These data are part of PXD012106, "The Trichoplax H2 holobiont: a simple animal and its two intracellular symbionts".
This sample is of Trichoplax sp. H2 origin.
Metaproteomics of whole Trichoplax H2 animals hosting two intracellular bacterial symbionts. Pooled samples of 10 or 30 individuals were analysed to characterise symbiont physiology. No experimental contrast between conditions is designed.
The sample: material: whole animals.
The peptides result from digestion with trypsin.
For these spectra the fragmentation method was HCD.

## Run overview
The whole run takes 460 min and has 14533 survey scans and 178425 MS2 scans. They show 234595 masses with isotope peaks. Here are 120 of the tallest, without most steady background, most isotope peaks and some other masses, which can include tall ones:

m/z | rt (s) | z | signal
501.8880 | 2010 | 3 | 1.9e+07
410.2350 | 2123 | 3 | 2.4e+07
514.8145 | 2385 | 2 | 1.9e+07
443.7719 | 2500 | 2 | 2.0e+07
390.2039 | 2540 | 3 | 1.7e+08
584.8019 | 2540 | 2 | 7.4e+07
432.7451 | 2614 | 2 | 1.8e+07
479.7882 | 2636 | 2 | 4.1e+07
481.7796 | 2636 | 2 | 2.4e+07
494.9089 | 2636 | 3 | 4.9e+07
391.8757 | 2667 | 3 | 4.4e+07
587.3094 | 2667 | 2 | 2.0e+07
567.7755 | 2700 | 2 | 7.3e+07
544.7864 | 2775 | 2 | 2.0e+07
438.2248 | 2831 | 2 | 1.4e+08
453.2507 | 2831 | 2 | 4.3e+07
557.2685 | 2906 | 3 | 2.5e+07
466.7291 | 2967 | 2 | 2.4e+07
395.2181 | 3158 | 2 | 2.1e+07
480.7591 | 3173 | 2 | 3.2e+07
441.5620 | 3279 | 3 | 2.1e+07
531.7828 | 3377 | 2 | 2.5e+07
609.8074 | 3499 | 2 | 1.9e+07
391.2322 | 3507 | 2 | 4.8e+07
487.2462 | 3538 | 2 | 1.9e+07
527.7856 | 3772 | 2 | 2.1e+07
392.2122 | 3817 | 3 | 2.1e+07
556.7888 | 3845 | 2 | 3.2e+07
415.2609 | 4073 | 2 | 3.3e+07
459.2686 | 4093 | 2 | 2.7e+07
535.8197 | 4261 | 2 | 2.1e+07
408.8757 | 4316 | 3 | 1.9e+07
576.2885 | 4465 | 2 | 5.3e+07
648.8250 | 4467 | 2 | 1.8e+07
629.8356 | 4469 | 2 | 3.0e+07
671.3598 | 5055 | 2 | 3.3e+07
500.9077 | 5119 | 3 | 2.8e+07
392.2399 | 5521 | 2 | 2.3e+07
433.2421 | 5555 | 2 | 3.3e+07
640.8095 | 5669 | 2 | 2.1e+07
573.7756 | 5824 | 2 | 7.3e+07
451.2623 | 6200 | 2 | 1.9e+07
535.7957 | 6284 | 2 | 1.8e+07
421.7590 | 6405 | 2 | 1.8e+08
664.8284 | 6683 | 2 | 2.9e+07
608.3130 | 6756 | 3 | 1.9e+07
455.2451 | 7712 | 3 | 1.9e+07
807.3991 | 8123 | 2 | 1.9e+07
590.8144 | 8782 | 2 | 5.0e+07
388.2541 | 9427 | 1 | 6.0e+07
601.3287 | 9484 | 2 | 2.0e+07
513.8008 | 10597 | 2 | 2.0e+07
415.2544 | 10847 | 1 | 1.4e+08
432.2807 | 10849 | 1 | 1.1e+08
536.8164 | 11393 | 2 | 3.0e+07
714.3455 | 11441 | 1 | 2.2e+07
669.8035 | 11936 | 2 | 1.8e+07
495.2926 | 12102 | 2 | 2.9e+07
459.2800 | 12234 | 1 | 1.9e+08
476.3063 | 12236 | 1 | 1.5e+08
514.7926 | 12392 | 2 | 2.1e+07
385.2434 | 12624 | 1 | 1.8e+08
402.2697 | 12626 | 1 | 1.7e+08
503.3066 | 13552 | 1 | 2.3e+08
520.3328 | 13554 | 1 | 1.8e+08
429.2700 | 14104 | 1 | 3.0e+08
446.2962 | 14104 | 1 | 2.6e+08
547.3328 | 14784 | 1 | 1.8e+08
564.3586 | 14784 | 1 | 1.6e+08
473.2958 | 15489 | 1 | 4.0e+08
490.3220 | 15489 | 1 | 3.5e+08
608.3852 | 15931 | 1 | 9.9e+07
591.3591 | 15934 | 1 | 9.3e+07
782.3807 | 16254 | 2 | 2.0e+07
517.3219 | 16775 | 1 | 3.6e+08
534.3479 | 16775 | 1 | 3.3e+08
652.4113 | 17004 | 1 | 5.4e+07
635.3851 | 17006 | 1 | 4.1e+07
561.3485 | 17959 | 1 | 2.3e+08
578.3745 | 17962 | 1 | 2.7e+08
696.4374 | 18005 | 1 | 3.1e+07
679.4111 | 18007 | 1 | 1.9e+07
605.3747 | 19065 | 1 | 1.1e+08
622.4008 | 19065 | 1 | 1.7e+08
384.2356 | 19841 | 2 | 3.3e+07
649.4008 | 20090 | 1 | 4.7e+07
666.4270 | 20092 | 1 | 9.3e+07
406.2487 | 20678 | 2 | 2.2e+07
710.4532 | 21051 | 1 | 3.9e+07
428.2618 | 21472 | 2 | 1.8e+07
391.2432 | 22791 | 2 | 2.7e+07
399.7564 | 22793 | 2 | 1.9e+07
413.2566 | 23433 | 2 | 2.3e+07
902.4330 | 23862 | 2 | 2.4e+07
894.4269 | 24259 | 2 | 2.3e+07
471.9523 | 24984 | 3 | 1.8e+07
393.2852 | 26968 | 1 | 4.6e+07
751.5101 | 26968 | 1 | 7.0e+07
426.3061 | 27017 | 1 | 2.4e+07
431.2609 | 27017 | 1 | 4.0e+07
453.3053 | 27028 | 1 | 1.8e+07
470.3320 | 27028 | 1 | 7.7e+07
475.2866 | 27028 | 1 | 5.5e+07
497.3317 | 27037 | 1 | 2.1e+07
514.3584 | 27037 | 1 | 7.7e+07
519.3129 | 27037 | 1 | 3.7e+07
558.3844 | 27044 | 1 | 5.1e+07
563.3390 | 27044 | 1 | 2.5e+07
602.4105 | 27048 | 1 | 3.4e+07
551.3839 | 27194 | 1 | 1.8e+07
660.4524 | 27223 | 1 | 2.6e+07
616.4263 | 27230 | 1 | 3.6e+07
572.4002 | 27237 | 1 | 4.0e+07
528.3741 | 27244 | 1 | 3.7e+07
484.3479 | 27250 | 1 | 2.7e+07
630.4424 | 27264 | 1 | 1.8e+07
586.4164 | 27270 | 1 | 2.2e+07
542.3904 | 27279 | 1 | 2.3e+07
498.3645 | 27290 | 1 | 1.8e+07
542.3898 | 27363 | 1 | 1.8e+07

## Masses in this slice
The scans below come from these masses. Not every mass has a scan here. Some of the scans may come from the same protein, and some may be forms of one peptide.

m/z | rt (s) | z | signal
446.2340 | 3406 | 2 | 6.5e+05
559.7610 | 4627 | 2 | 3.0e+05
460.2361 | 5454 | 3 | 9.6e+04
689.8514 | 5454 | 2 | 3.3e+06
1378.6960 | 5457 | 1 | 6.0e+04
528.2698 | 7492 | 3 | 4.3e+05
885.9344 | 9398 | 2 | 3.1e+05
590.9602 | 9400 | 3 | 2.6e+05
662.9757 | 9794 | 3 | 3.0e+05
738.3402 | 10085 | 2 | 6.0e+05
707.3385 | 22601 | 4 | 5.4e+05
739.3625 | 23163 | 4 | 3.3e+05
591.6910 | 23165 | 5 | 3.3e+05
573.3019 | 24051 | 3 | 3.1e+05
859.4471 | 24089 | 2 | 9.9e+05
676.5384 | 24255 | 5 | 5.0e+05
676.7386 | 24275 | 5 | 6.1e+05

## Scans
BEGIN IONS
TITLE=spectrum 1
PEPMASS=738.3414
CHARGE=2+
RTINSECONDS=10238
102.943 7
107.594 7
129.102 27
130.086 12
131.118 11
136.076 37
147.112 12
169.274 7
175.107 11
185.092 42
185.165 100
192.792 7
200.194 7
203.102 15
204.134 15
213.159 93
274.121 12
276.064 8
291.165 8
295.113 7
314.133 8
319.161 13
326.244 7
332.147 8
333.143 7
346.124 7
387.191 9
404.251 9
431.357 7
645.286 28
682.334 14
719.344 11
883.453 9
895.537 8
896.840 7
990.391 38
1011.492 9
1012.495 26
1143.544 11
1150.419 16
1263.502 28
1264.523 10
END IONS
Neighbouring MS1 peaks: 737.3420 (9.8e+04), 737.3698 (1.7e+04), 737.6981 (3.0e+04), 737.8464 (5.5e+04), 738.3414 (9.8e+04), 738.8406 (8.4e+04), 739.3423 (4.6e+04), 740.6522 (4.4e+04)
Explained peaks:
185.17: a2
213.16: b2
990.39: y8
136.08: immonium Y
1263.50: y10
645.29: y5
129.10: y1-H2O
1150.42: y9
204.13: y2
319.16: y3
130.09: y1-NH3
147.11: y1
274.12: int. LC(+57.02)
276.06: int. C(+57.02)D
326.24: b3
346.12: int. DTE
Top hit: LVLC(+57.02)DTEYYDGK, 0.99
Protein: Glutamine synthetase (TRIADDRAFT_49883, B3RP27, Trichoplax adhaerens)

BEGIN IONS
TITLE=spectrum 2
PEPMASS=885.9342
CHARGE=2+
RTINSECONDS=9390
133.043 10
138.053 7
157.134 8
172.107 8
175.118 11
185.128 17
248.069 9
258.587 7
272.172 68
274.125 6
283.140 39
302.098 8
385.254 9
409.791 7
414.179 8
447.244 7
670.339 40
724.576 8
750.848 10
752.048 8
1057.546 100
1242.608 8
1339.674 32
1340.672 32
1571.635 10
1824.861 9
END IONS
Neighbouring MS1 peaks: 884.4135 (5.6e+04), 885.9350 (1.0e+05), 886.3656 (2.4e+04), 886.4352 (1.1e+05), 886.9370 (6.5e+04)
Explained peaks:
1057.55: y9
272.17: y2
670.34: y12++
283.14: int. PGQ
1340.67: y12 13C
1339.67: y12
185.13: b2
175.12: y1
133.04: immonium C(cam)
385.25: y3
248.07: int. SC(+57.02)
157.13: a2
1242.61: y11
414.18: b4-H2O
Top hit: ALSC(+57.02)PGQPTNC(+57.02)VTIPR, 0.90
Protein: Mothers against decapentaplegic homolog (TRIADDRAFT_50301, B3RY25, Trichoplax adhaerens)

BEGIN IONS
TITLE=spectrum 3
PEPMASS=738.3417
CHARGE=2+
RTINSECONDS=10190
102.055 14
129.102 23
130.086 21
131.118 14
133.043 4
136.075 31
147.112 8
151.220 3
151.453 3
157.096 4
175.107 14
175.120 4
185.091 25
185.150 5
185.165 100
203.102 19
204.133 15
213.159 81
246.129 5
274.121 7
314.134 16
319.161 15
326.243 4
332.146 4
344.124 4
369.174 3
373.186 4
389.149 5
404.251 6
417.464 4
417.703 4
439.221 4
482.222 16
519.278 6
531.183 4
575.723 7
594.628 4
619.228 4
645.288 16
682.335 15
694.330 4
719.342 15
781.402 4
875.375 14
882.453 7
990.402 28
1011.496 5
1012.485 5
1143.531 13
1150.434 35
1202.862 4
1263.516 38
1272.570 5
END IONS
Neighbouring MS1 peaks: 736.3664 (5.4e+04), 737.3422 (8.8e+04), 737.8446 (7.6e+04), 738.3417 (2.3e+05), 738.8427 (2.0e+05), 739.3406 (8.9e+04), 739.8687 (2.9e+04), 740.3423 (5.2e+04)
Same precursor as scan 1. Shared peaks include that scan's b3, y1, y2, y3, y5, y8, y9 and y10.
Explained peaks:
185.17: a2
213.16: b2
1263.52: y10
1150.43: y9
136.08: immonium Y
990.40: y8
129.10: y1-H2O
130.09: y1-NH3
645.29: y5
482.22: y4
204.13: y2
319.16: y3
102.06: immonium E
875.38: y7
147.11: y1
575.72: y9++
274.12: int. LC(+57.02)
389.15: int. LC(+57.02)D
246.13: int. LC(+57.02)-CO
133.04: immonium C(cam)
326.24: b3
Top hit: LVLC(+57.02)DTEYYDGK, 0.99
Protein: Glutamine synthetase (TRIADDRAFT_49883, B3RP27, Trichoplax adhaerens)

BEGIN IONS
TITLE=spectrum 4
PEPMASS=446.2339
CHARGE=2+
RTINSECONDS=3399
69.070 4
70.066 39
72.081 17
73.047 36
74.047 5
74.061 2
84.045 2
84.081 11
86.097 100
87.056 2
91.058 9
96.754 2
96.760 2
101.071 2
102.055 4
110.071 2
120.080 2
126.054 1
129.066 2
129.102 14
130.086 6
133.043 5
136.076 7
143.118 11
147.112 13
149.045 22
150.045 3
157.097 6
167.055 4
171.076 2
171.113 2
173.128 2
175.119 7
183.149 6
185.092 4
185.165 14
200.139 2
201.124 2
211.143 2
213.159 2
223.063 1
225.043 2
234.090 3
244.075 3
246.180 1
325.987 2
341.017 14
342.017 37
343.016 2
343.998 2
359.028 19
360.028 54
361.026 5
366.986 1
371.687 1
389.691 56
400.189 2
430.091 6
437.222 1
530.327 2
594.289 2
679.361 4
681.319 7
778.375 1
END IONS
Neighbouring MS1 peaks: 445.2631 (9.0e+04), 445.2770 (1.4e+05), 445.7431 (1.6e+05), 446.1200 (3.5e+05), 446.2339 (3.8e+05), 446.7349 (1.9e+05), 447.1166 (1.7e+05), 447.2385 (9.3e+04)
Explained peaks:
86.10: immonium L/I
389.69: y7++
70.07: immonium P
129.10: y1-H2O
147.11: y1
84.08: immonium K-NH3
681.32: y6
130.09: y1-NH3
183.15: a2
133.04: immonium C(cam)
594.29: y5
211.14: b2
778.38: y7
Top hit: IPSSC(+57.02)SLK, 0.40; another sequence or form, 0.60
Protein: Mothers against decapentaplegic homolog (TRIADDRAFT_50301, B3RY25, Trichoplax adhaerens), if the peptide is right

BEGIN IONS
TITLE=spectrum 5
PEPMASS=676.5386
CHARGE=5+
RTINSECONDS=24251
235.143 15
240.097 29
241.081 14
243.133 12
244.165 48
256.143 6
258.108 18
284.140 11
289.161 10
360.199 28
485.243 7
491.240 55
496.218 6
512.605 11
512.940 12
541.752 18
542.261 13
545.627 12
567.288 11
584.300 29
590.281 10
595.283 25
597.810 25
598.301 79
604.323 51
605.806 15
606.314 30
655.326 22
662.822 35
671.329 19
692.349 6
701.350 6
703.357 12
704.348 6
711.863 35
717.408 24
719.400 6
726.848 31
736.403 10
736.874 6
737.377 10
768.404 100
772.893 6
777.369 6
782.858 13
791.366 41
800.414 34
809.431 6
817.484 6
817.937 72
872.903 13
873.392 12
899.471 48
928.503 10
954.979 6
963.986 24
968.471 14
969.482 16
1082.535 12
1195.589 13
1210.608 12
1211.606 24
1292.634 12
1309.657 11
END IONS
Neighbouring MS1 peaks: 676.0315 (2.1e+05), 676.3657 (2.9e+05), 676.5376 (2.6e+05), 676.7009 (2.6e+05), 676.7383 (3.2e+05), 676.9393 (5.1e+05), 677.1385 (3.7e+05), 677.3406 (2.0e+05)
Explained peaks:
768.40: y12++
598.30: b10++
817.94: y13++
899.47: y14++
244.17: y2
791.37: b13++
711.86: y11++
662.82: b11++
800.41: y6
726.85: b12++
240.10: int. EQ-H2O
595.28: b5
597.81: y9++
963.99: y15++
655.33: y10++
541.75: b9++
258.11: int. EQ
872.90: b14++
1195.59: b10
782.86: b13-NH3++
243.13: int. IE
703.36: y5
512.94: y12+++ 13C
545.63: y13+++
567.29: a5
284.14: int. PW
1309.66: y10
512.61: y12+++
928.50: y7
590.28: y4
809.43: y13-NH3++
954.98: y15-H2O++
496.22: int. KDDH
256.14: int. PW-CO
Top hit: VKDDHPWFGIEQEYVLLDHEKPLC(+57.02)WPK, 0.99
Protein: Glutamine synthetase (TRIADDRAFT_49883, B3RP27, Trichoplax adhaerens)
Probably mixed in: FVIHNVEELEVLLMANR/3 at m/z 676.03, with y2 289.16, y3 360.20, y4 491.24, y5 604.32, y6 717.41, b10 1210.61

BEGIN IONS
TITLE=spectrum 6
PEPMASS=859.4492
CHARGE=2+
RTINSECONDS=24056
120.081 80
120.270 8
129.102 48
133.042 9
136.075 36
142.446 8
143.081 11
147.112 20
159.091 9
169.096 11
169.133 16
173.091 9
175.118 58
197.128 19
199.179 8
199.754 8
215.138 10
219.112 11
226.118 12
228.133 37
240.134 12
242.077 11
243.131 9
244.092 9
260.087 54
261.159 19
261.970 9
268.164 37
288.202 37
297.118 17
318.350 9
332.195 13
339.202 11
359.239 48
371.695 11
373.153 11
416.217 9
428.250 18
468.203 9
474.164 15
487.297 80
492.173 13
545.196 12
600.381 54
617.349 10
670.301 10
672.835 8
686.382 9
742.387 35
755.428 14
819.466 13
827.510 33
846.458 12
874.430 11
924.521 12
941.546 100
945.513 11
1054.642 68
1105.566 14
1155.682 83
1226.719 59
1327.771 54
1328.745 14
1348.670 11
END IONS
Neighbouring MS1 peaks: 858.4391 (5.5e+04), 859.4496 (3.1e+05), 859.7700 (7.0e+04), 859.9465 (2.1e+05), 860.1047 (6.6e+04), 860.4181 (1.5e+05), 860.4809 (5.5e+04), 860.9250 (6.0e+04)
Explained peaks:
941.55: y8
1155.68: y10
487.30: y4
1054.64: y9
1226.72: y11
175.12: y1
260.09: b3
1327.77: y12
600.38: y5
359.24: y3
288.20: y2
228.13: int. LN
827.51: y7
197.13: int. TL-H2O
474.16: b5-H2O
492.17: b5
545.20: b6-H2O
924.52: y8-NH3
242.08: b3-H2O
215.14: int. TL
173.09: int. TA
Top hit: GDSMTATLNNLIQALR, 0.99
Protein: Expressed protein (TRIADDRAFT_63551, B3RIK7, Trichoplax adhaerens)

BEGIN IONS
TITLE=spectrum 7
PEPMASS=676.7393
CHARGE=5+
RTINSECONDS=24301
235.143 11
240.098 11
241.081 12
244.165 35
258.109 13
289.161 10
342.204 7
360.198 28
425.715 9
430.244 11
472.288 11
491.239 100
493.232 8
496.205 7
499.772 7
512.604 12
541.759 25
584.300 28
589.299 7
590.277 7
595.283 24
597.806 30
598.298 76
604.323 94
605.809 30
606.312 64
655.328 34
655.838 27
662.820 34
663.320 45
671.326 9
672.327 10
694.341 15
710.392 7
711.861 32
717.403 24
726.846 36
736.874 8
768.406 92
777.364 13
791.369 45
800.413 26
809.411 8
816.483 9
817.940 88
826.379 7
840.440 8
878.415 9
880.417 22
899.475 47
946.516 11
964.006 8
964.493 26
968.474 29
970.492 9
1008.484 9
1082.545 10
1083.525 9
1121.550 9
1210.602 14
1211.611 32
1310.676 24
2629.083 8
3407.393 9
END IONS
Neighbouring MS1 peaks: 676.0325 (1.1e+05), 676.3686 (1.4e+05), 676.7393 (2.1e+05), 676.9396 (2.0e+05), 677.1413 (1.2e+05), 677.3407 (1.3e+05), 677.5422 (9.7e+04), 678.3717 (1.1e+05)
Explained peaks:
768.41: y12++
817.94: y13++
598.30: b10++
899.48: y14++
791.37: b13++
663.32: b11++ 13C
726.85: b12++
244.17: y2
662.82: b11++
655.33: y10++
711.86: y11++
597.81: y9++
800.41: y6
541.76: b9++
595.28: b5
258.11: int. EQ
512.60: y12+++
240.10: int. EQ-H2O
430.24: y3
878.42: b7
1083.53: y17-H2O++
964.01: y15++
590.28: y4
342.20: int. LLD
589.30: b10-H2O++
Top hit: VKDDHPWFGIEQEYVLLDHEKPLC(+57.02)WPK via the M+1 peak, 0.99
Protein: Glutamine synthetase (TRIADDRAFT_49883, B3RP27, Trichoplax adhaerens)

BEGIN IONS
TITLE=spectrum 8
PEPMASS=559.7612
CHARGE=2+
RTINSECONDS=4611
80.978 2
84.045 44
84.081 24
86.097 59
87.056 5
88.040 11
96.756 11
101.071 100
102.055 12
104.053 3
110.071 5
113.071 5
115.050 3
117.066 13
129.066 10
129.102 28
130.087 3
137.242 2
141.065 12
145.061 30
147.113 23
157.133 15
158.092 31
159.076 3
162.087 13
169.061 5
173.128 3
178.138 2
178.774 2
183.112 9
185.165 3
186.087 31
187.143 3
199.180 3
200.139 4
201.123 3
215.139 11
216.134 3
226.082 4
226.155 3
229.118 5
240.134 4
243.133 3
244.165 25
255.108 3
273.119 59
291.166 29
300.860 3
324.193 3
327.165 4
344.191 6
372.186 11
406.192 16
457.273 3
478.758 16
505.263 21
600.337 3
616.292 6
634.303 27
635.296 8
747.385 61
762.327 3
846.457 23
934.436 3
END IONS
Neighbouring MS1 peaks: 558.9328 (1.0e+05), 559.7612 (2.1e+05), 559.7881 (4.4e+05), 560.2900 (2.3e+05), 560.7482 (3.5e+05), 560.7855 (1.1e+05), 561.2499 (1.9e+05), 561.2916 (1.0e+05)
Explained peaks:
101.07: immonium Q
273.12: b3
86.10: immonium L/I
84.05: immonium Q-NH3
158.09: a2
186.09: b2
129.10: y1-H2O
244.17: y2
84.08: immonium K-NH3
147.11: y1
88.04: immonium D
169.06: b2-NH3
87.06: a1
226.16: y2-H2O
130.09: y1-NH3
104.05: immonium M
600.34: y5
255.11: b3-H2O
Top hit: NASDMDLQPK, 0.99
Protein: Expressed protein (TRIADDRAFT_63551, B3RIK7, Trichoplax adhaerens)

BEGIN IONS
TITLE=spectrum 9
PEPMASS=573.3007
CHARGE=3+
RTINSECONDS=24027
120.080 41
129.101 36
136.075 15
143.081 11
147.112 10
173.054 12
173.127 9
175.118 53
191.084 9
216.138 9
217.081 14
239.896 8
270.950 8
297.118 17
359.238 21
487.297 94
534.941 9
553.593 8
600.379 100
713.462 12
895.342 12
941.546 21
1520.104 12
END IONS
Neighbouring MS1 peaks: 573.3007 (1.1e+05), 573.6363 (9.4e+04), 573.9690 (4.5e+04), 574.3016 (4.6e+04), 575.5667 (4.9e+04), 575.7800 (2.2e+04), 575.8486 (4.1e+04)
Same neutral mass as scan 6, in a different charge state and at about the same time. Recurring here: that scan's y1, y3, y4, y5 and y8.
Explained peaks:
600.38: y5
487.30: y4
175.12: y1
941.55: y8
359.24: y3
173.05: b2
713.46: y6
Top hit: GDSMTATLNNLIQALR, 0.90
Protein: Expressed protein (TRIADDRAFT_63551, B3RIK7, Trichoplax adhaerens)

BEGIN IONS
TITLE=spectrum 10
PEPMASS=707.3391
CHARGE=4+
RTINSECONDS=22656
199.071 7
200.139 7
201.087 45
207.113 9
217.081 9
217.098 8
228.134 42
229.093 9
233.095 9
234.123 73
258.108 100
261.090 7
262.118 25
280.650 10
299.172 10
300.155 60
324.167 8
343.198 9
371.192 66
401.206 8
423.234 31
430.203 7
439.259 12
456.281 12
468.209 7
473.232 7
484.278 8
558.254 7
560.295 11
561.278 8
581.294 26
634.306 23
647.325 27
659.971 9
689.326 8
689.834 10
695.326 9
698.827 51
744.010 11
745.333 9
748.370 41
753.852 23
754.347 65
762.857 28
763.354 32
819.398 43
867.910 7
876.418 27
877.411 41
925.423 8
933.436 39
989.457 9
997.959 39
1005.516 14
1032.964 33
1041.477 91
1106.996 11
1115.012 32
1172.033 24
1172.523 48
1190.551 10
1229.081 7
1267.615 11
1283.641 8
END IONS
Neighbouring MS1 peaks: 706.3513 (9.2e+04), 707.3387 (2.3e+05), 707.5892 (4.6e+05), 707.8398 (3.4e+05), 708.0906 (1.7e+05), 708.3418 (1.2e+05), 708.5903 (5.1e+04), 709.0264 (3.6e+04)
Explained peaks:
258.11: int. QE
1041.48: y17++
234.12: int. NF-CO
371.19: b4
754.35: y12-NH3++
300.16: b3
698.83: y11++
1172.52: b11-NH3
201.09: int. EA
819.40: y13++
228.13: int. LN
748.37: y6
877.41: y7
997.96: y16++
933.44: y15++
1032.96: y17-NH3++
1115.01: y18++
763.35: y12++ 13C
423.23: y3
762.86: y12++
876.42: y14++
647.33: y5
581.29: b6-NH3
262.12: int. NF
1172.03: y19++
753.85: y12-H2O++
634.31: y10++
1005.52: y8
456.28: a5
1267.62: y10
560.30: y4
280.65: y4++
299.17: int. ALN
343.20: a4
217.08: int. SE
989.46: y16-NH3++
229.09: int. NN
324.17: y5++
484.28: b5
867.91: y14-NH3++
430.20: y7-H2O++
199.07: int. SE-H2O
200.14: int. LN-CO
Top hit: LGEALNFSENNLQEFDKETSHFTR, 0.99
Protein: Expressed protein (TRIADDRAFT_63551, B3RIK7, Trichoplax adhaerens)

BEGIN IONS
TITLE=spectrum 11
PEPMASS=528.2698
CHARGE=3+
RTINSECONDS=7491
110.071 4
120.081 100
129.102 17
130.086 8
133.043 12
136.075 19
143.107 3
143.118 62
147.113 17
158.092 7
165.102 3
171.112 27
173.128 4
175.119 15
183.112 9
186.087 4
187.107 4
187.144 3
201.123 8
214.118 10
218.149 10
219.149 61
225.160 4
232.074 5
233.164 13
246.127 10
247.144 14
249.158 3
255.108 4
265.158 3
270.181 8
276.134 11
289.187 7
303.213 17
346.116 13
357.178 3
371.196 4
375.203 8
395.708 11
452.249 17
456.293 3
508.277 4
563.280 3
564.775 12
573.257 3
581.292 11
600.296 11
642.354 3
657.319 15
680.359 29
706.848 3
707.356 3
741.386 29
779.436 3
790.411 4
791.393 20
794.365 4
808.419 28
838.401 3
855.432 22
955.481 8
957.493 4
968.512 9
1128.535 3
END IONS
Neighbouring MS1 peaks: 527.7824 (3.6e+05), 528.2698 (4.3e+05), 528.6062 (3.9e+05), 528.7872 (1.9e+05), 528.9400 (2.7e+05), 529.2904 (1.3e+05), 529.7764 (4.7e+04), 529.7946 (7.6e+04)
Explained peaks:
143.12: a2
741.39: y6
171.11: b2
855.43: y7
303.21: y2
175.12: y1
657.32: y11++
346.12: int. NAC(+57.02)
564.78: y9++
133.04: immonium C(cam)
600.30: y10++
968.51: y8
270.18: b3
158.09: y1-NH3
371.20: y6++
707.36: y12++ 13C
706.85: y12++
838.40: y7-NH3
265.16: y4++
1128.54: y9
Top hit: GLVNAC(+57.02)INPDPEKR, 0.99
Protein: NEK6-subfamily protein kinase (TRIADDRAFT_21160, B3RNZ2, Trichoplax adhaerens)
Probably mixed in: VFQVEYAAK/2 at m/z 527.78, with y1 147.11, y2 218.15, b2 247.14, y3 289.19, b3 375.20, y4 452.25, y5 581.29, y6 680.36, y7 808.42, y8 955.48

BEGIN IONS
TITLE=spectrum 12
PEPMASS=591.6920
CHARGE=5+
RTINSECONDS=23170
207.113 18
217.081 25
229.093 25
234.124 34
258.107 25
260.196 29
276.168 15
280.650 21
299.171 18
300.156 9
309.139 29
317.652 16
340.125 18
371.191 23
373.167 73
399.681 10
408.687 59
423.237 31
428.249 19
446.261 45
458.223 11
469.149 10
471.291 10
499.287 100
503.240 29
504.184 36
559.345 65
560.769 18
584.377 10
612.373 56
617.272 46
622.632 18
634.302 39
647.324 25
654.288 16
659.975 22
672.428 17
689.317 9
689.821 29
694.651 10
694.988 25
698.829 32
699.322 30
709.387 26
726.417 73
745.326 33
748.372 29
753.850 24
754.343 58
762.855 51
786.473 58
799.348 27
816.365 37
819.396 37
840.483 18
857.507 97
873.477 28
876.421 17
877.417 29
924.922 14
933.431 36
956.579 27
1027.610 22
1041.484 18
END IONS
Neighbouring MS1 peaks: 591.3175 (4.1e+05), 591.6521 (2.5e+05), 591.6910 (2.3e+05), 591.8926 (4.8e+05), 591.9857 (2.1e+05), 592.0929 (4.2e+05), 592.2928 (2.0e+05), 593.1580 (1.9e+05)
Against scan 10, the neutral mass is about 128.10 Da heavier. The peaks in common include that scan's y7, y10++, y11++, y12++, y13++, y14++, y15++ and y17++. Moved by the same mass: that scan's b3 to 428.25 (b4 here), b4 to 499.29 (b5 here), b5 to 612.37 (b6 here).
Explained peaks:
499.29: b5
726.42: b7
754.34: y12-NH3++
612.37: b6
762.86: y12++
634.30: y10++
819.40: y13++
933.43: y15++
698.83: y11++
423.24: y3
689.82: y11-H2O++
877.42: y7
748.37: y6
873.48: b8
709.39: b7-NH3
229.09: int. NN
694.99: y17+++ 13C
647.32: y5
217.08: int. SE
258.11: int. QE
753.85: y12-H2O++
371.19: int. LQE
280.65: y4++
428.25: b4
622.63: y15+++
560.77: y9++
1041.48: y17++
299.17: int. ALN
876.42: y14++
276.17: y2
924.92: y15-NH3++
694.65: y17+++
471.29: a5
584.38: a6
300.16: int. LGE
Top hit: KLGEALNFSENNLQEFDKETSHFTR, 0.99
Protein: Expressed protein (TRIADDRAFT_63551, B3RIK7, Trichoplax adhaerens)
Probably mixed in: QC(+57.02)ASGLQAVANIIGEIK/3 at m/z 591.32, with y2 260.20, y4 446.26, b5 504.18, y5 559.35, b6 617.27, y6 672.43, b7 745.33, y7 786.47, b8 816.37, y8 857.51, y9 956.58, y10 1027.61

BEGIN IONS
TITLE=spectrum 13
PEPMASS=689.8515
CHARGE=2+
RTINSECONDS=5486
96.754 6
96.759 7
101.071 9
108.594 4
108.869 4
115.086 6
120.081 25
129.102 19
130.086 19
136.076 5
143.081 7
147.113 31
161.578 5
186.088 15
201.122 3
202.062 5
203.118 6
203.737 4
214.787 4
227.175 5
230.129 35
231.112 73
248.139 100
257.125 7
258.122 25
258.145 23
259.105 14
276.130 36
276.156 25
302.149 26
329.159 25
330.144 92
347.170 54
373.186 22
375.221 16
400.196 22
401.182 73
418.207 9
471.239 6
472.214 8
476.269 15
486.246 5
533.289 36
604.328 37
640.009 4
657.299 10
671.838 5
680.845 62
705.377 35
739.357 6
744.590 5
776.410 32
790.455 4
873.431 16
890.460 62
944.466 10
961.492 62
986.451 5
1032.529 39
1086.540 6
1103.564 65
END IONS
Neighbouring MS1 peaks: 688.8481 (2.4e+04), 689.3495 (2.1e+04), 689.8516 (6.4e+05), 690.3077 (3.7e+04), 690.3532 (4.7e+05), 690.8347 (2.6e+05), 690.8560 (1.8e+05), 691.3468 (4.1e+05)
Explained peaks:
248.14: a2
330.14: b3-NH3
401.18: b4-NH3
680.85: parent-H2O++
890.46: y9
961.49: y10
347.17: b3
1032.53: y11
604.33: y6
533.29: y5
276.13: b2
705.38: y7
776.41: y8
147.11: y1
276.16: y2
258.12: b2-H2O
120.08: immonium F
329.16: b3-H2O
258.15: y2-H2O
400.20: b4-H2O
129.10: y1-H2O
130.09: y1-NH3
873.43: y9-NH3
375.22: y3
476.27: y4
186.09: int. AN
259.11: b2-NH3
944.47: y10-NH3
657.30: b7-NH3
418.21: b4
101.07: a1
472.21: b5-NH3
143.08: int. AA
257.13: int. AAN
471.24: b5-H2O
115.09: int. AA-CO
986.45: b11-H2O
201.12: int. TV
Top hit: QFAAANATAGTVEK, 0.99
Protein: Uncharacterized protein (TRIADDRAFT_63638, B3RNN0, Trichoplax adhaerens)

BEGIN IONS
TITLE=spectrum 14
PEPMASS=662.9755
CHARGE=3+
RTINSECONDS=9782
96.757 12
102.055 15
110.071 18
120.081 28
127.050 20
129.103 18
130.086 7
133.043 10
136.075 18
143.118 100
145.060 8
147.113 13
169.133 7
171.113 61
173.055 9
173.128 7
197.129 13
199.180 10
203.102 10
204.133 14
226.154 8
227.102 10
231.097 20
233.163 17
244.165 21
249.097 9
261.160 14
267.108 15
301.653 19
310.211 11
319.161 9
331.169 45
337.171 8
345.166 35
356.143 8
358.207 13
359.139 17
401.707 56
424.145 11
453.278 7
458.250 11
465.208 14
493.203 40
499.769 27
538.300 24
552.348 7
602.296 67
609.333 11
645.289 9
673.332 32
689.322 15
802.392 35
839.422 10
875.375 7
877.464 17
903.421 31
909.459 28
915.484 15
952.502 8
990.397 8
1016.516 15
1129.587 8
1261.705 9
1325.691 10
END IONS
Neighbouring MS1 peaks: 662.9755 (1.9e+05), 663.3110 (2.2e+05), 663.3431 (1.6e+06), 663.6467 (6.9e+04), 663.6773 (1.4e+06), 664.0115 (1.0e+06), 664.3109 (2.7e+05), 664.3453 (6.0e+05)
Compared with scan 3, this peptide measures about 511.24 Da heavier. Recurring here: that scan's y1, y2, y3, y5, y7 and y8.
Explained peaks:
802.39: y13++
129.10: y1-H2O
136.08: immonium Y
102.06: immonium E
204.13: y2
147.11: y1
133.04: immonium C(cam)
173.06: b2
645.29: y5
319.16: y3
990.40: y8
145.06: a2
875.38: y7
130.09: y1-NH3
Top hit: GDPNKLVLC(+57.02)DTEYYDGK, 0.90
Protein: Glutamine synthetase (TRIADDRAFT_49883, B3RP27, Trichoplax adhaerens)

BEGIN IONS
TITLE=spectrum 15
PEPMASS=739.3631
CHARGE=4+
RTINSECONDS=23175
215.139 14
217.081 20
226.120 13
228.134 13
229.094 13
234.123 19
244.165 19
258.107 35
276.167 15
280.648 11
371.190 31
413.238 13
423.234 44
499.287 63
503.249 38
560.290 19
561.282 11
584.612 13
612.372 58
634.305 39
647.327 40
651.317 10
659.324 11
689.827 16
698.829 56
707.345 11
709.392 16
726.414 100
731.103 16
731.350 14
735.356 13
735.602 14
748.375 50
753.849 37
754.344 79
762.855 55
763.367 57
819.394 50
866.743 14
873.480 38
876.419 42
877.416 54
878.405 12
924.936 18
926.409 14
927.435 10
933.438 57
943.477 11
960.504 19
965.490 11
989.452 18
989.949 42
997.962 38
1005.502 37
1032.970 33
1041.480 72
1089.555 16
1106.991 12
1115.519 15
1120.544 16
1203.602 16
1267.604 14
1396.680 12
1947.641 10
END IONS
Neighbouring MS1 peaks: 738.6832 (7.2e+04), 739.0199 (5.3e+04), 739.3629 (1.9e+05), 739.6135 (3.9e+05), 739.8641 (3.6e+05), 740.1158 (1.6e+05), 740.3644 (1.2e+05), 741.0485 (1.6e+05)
The same neutral mass as scan 12, at another charge and at about the same time. The peaks in common include that scan's y7, y10++, y11++, y12++, y13++, y14++, y15++ and y17++.
Explained peaks:
726.41: b7
754.34: y12-NH3++
1041.48: y17++
499.29: b5
612.37: b6
933.44: y15++
698.83: y11++
762.86: y12++
877.42: y7
819.39: y13++
748.38: y6
423.23: y3
876.42: y14++
989.95: y16-NH3++ 13C
647.33: y5
634.31: y10++
503.25: y8++
997.96: y16++
873.48: b8
1005.50: y8
753.85: y12-H2O++
258.11: int. QE
1032.97: y17-NH3++
371.19: int. LQE
217.08: int. SE
560.29: y4
960.50: b9
924.94: y15-NH3++
989.45: y16-NH3++
1120.54: y9
1089.56: b10
689.83: y11-H2O++
1203.60: b11
709.39: b7-NH3
276.17: y2
1267.60: y10
731.35: y6-NH3
228.13: int. LN
229.09: int. NN
584.61: y14+++
280.65: y4++
943.48: b9-NH3
659.32: b12++
707.35: b13-NH3++
927.44: b24+++
Top hit: KLGEALNFSENNLQEFDKETSHFTR, 0.99
Protein: Expressed protein (TRIADDRAFT_63551, B3RIK7, Trichoplax adhaerens)

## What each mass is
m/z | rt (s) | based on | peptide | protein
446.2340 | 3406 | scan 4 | IPSSC(+57.02)SLK (only a guess) | Mothers against decapentaplegic homolog (B3RY25), if the peptide is right
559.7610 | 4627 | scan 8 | NASDMDLQPK | Expressed protein (B3RIK7)
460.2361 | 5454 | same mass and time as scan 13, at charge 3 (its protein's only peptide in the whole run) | QFAAANATAGTVEK | Uncharacterized protein (B3RNN0) (rests on one peptide)
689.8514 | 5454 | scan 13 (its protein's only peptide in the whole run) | QFAAANATAGTVEK | Uncharacterized protein (B3RNN0) (rests on one peptide)
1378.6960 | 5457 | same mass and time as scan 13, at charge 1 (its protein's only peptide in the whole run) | QFAAANATAGTVEK | Uncharacterized protein (B3RNN0) (rests on one peptide)
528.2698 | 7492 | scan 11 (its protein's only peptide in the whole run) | GLVNAC(+57.02)INPDPEKR | NEK6-subfamily protein kinase (B3RNZ2) (rests on one peptide)
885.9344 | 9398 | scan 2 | ALSC(+57.02)PGQPTNC(+57.02)VTIPR | Mothers against decapentaplegic homolog (B3RY25)
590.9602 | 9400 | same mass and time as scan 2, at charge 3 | ALSC(+57.02)PGQPTNC(+57.02)VTIPR | Mothers against decapentaplegic homolog (B3RY25)
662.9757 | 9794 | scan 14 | GDPNKLVLC(+57.02)DTEYYDGK | Glutamine synthetase (B3RP27)
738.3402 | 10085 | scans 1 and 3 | LVLC(+57.02)DTEYYDGK | Glutamine synthetase (B3RP27)
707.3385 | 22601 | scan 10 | LGEALNFSENNLQEFDKETSHFTR | Expressed protein (B3RIK7)
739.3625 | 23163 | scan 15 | KLGEALNFSENNLQEFDKETSHFTR | Expressed protein (B3RIK7)
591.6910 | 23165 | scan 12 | KLGEALNFSENNLQEFDKETSHFTR | Expressed protein (B3RIK7)
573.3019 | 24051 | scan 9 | GDSMTATLNNLIQALR | Expressed protein (B3RIK7)
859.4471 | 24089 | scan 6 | GDSMTATLNNLIQALR | Expressed protein (B3RIK7)
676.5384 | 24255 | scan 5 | VKDDHPWFGIEQEYVLLDHEKPLC(+57.02)WPK | Glutamine synthetase (B3RP27)
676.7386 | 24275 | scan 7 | VKDDHPWFGIEQEYVLLDHEKPLC(+57.02)WPK via the M+1 peak | Glutamine synthetase (B3RP27)

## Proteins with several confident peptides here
- Scans 1, 3, 5, 7 and 14: 3 peptides of Glutamine synthetase (TRIADDRAFT_49883, B3RP27, Trichoplax adhaerens). These scans cover residues 74-90 and 107-133 of its 349 residues.
- Scans 6, 8, 9, 10, 12 and 15: 4 peptides of Expressed protein (TRIADDRAFT_63551, B3RIK7, Trichoplax adhaerens). These scans cover residues 59-68, 86-110 and 122-137 of its 151 residues.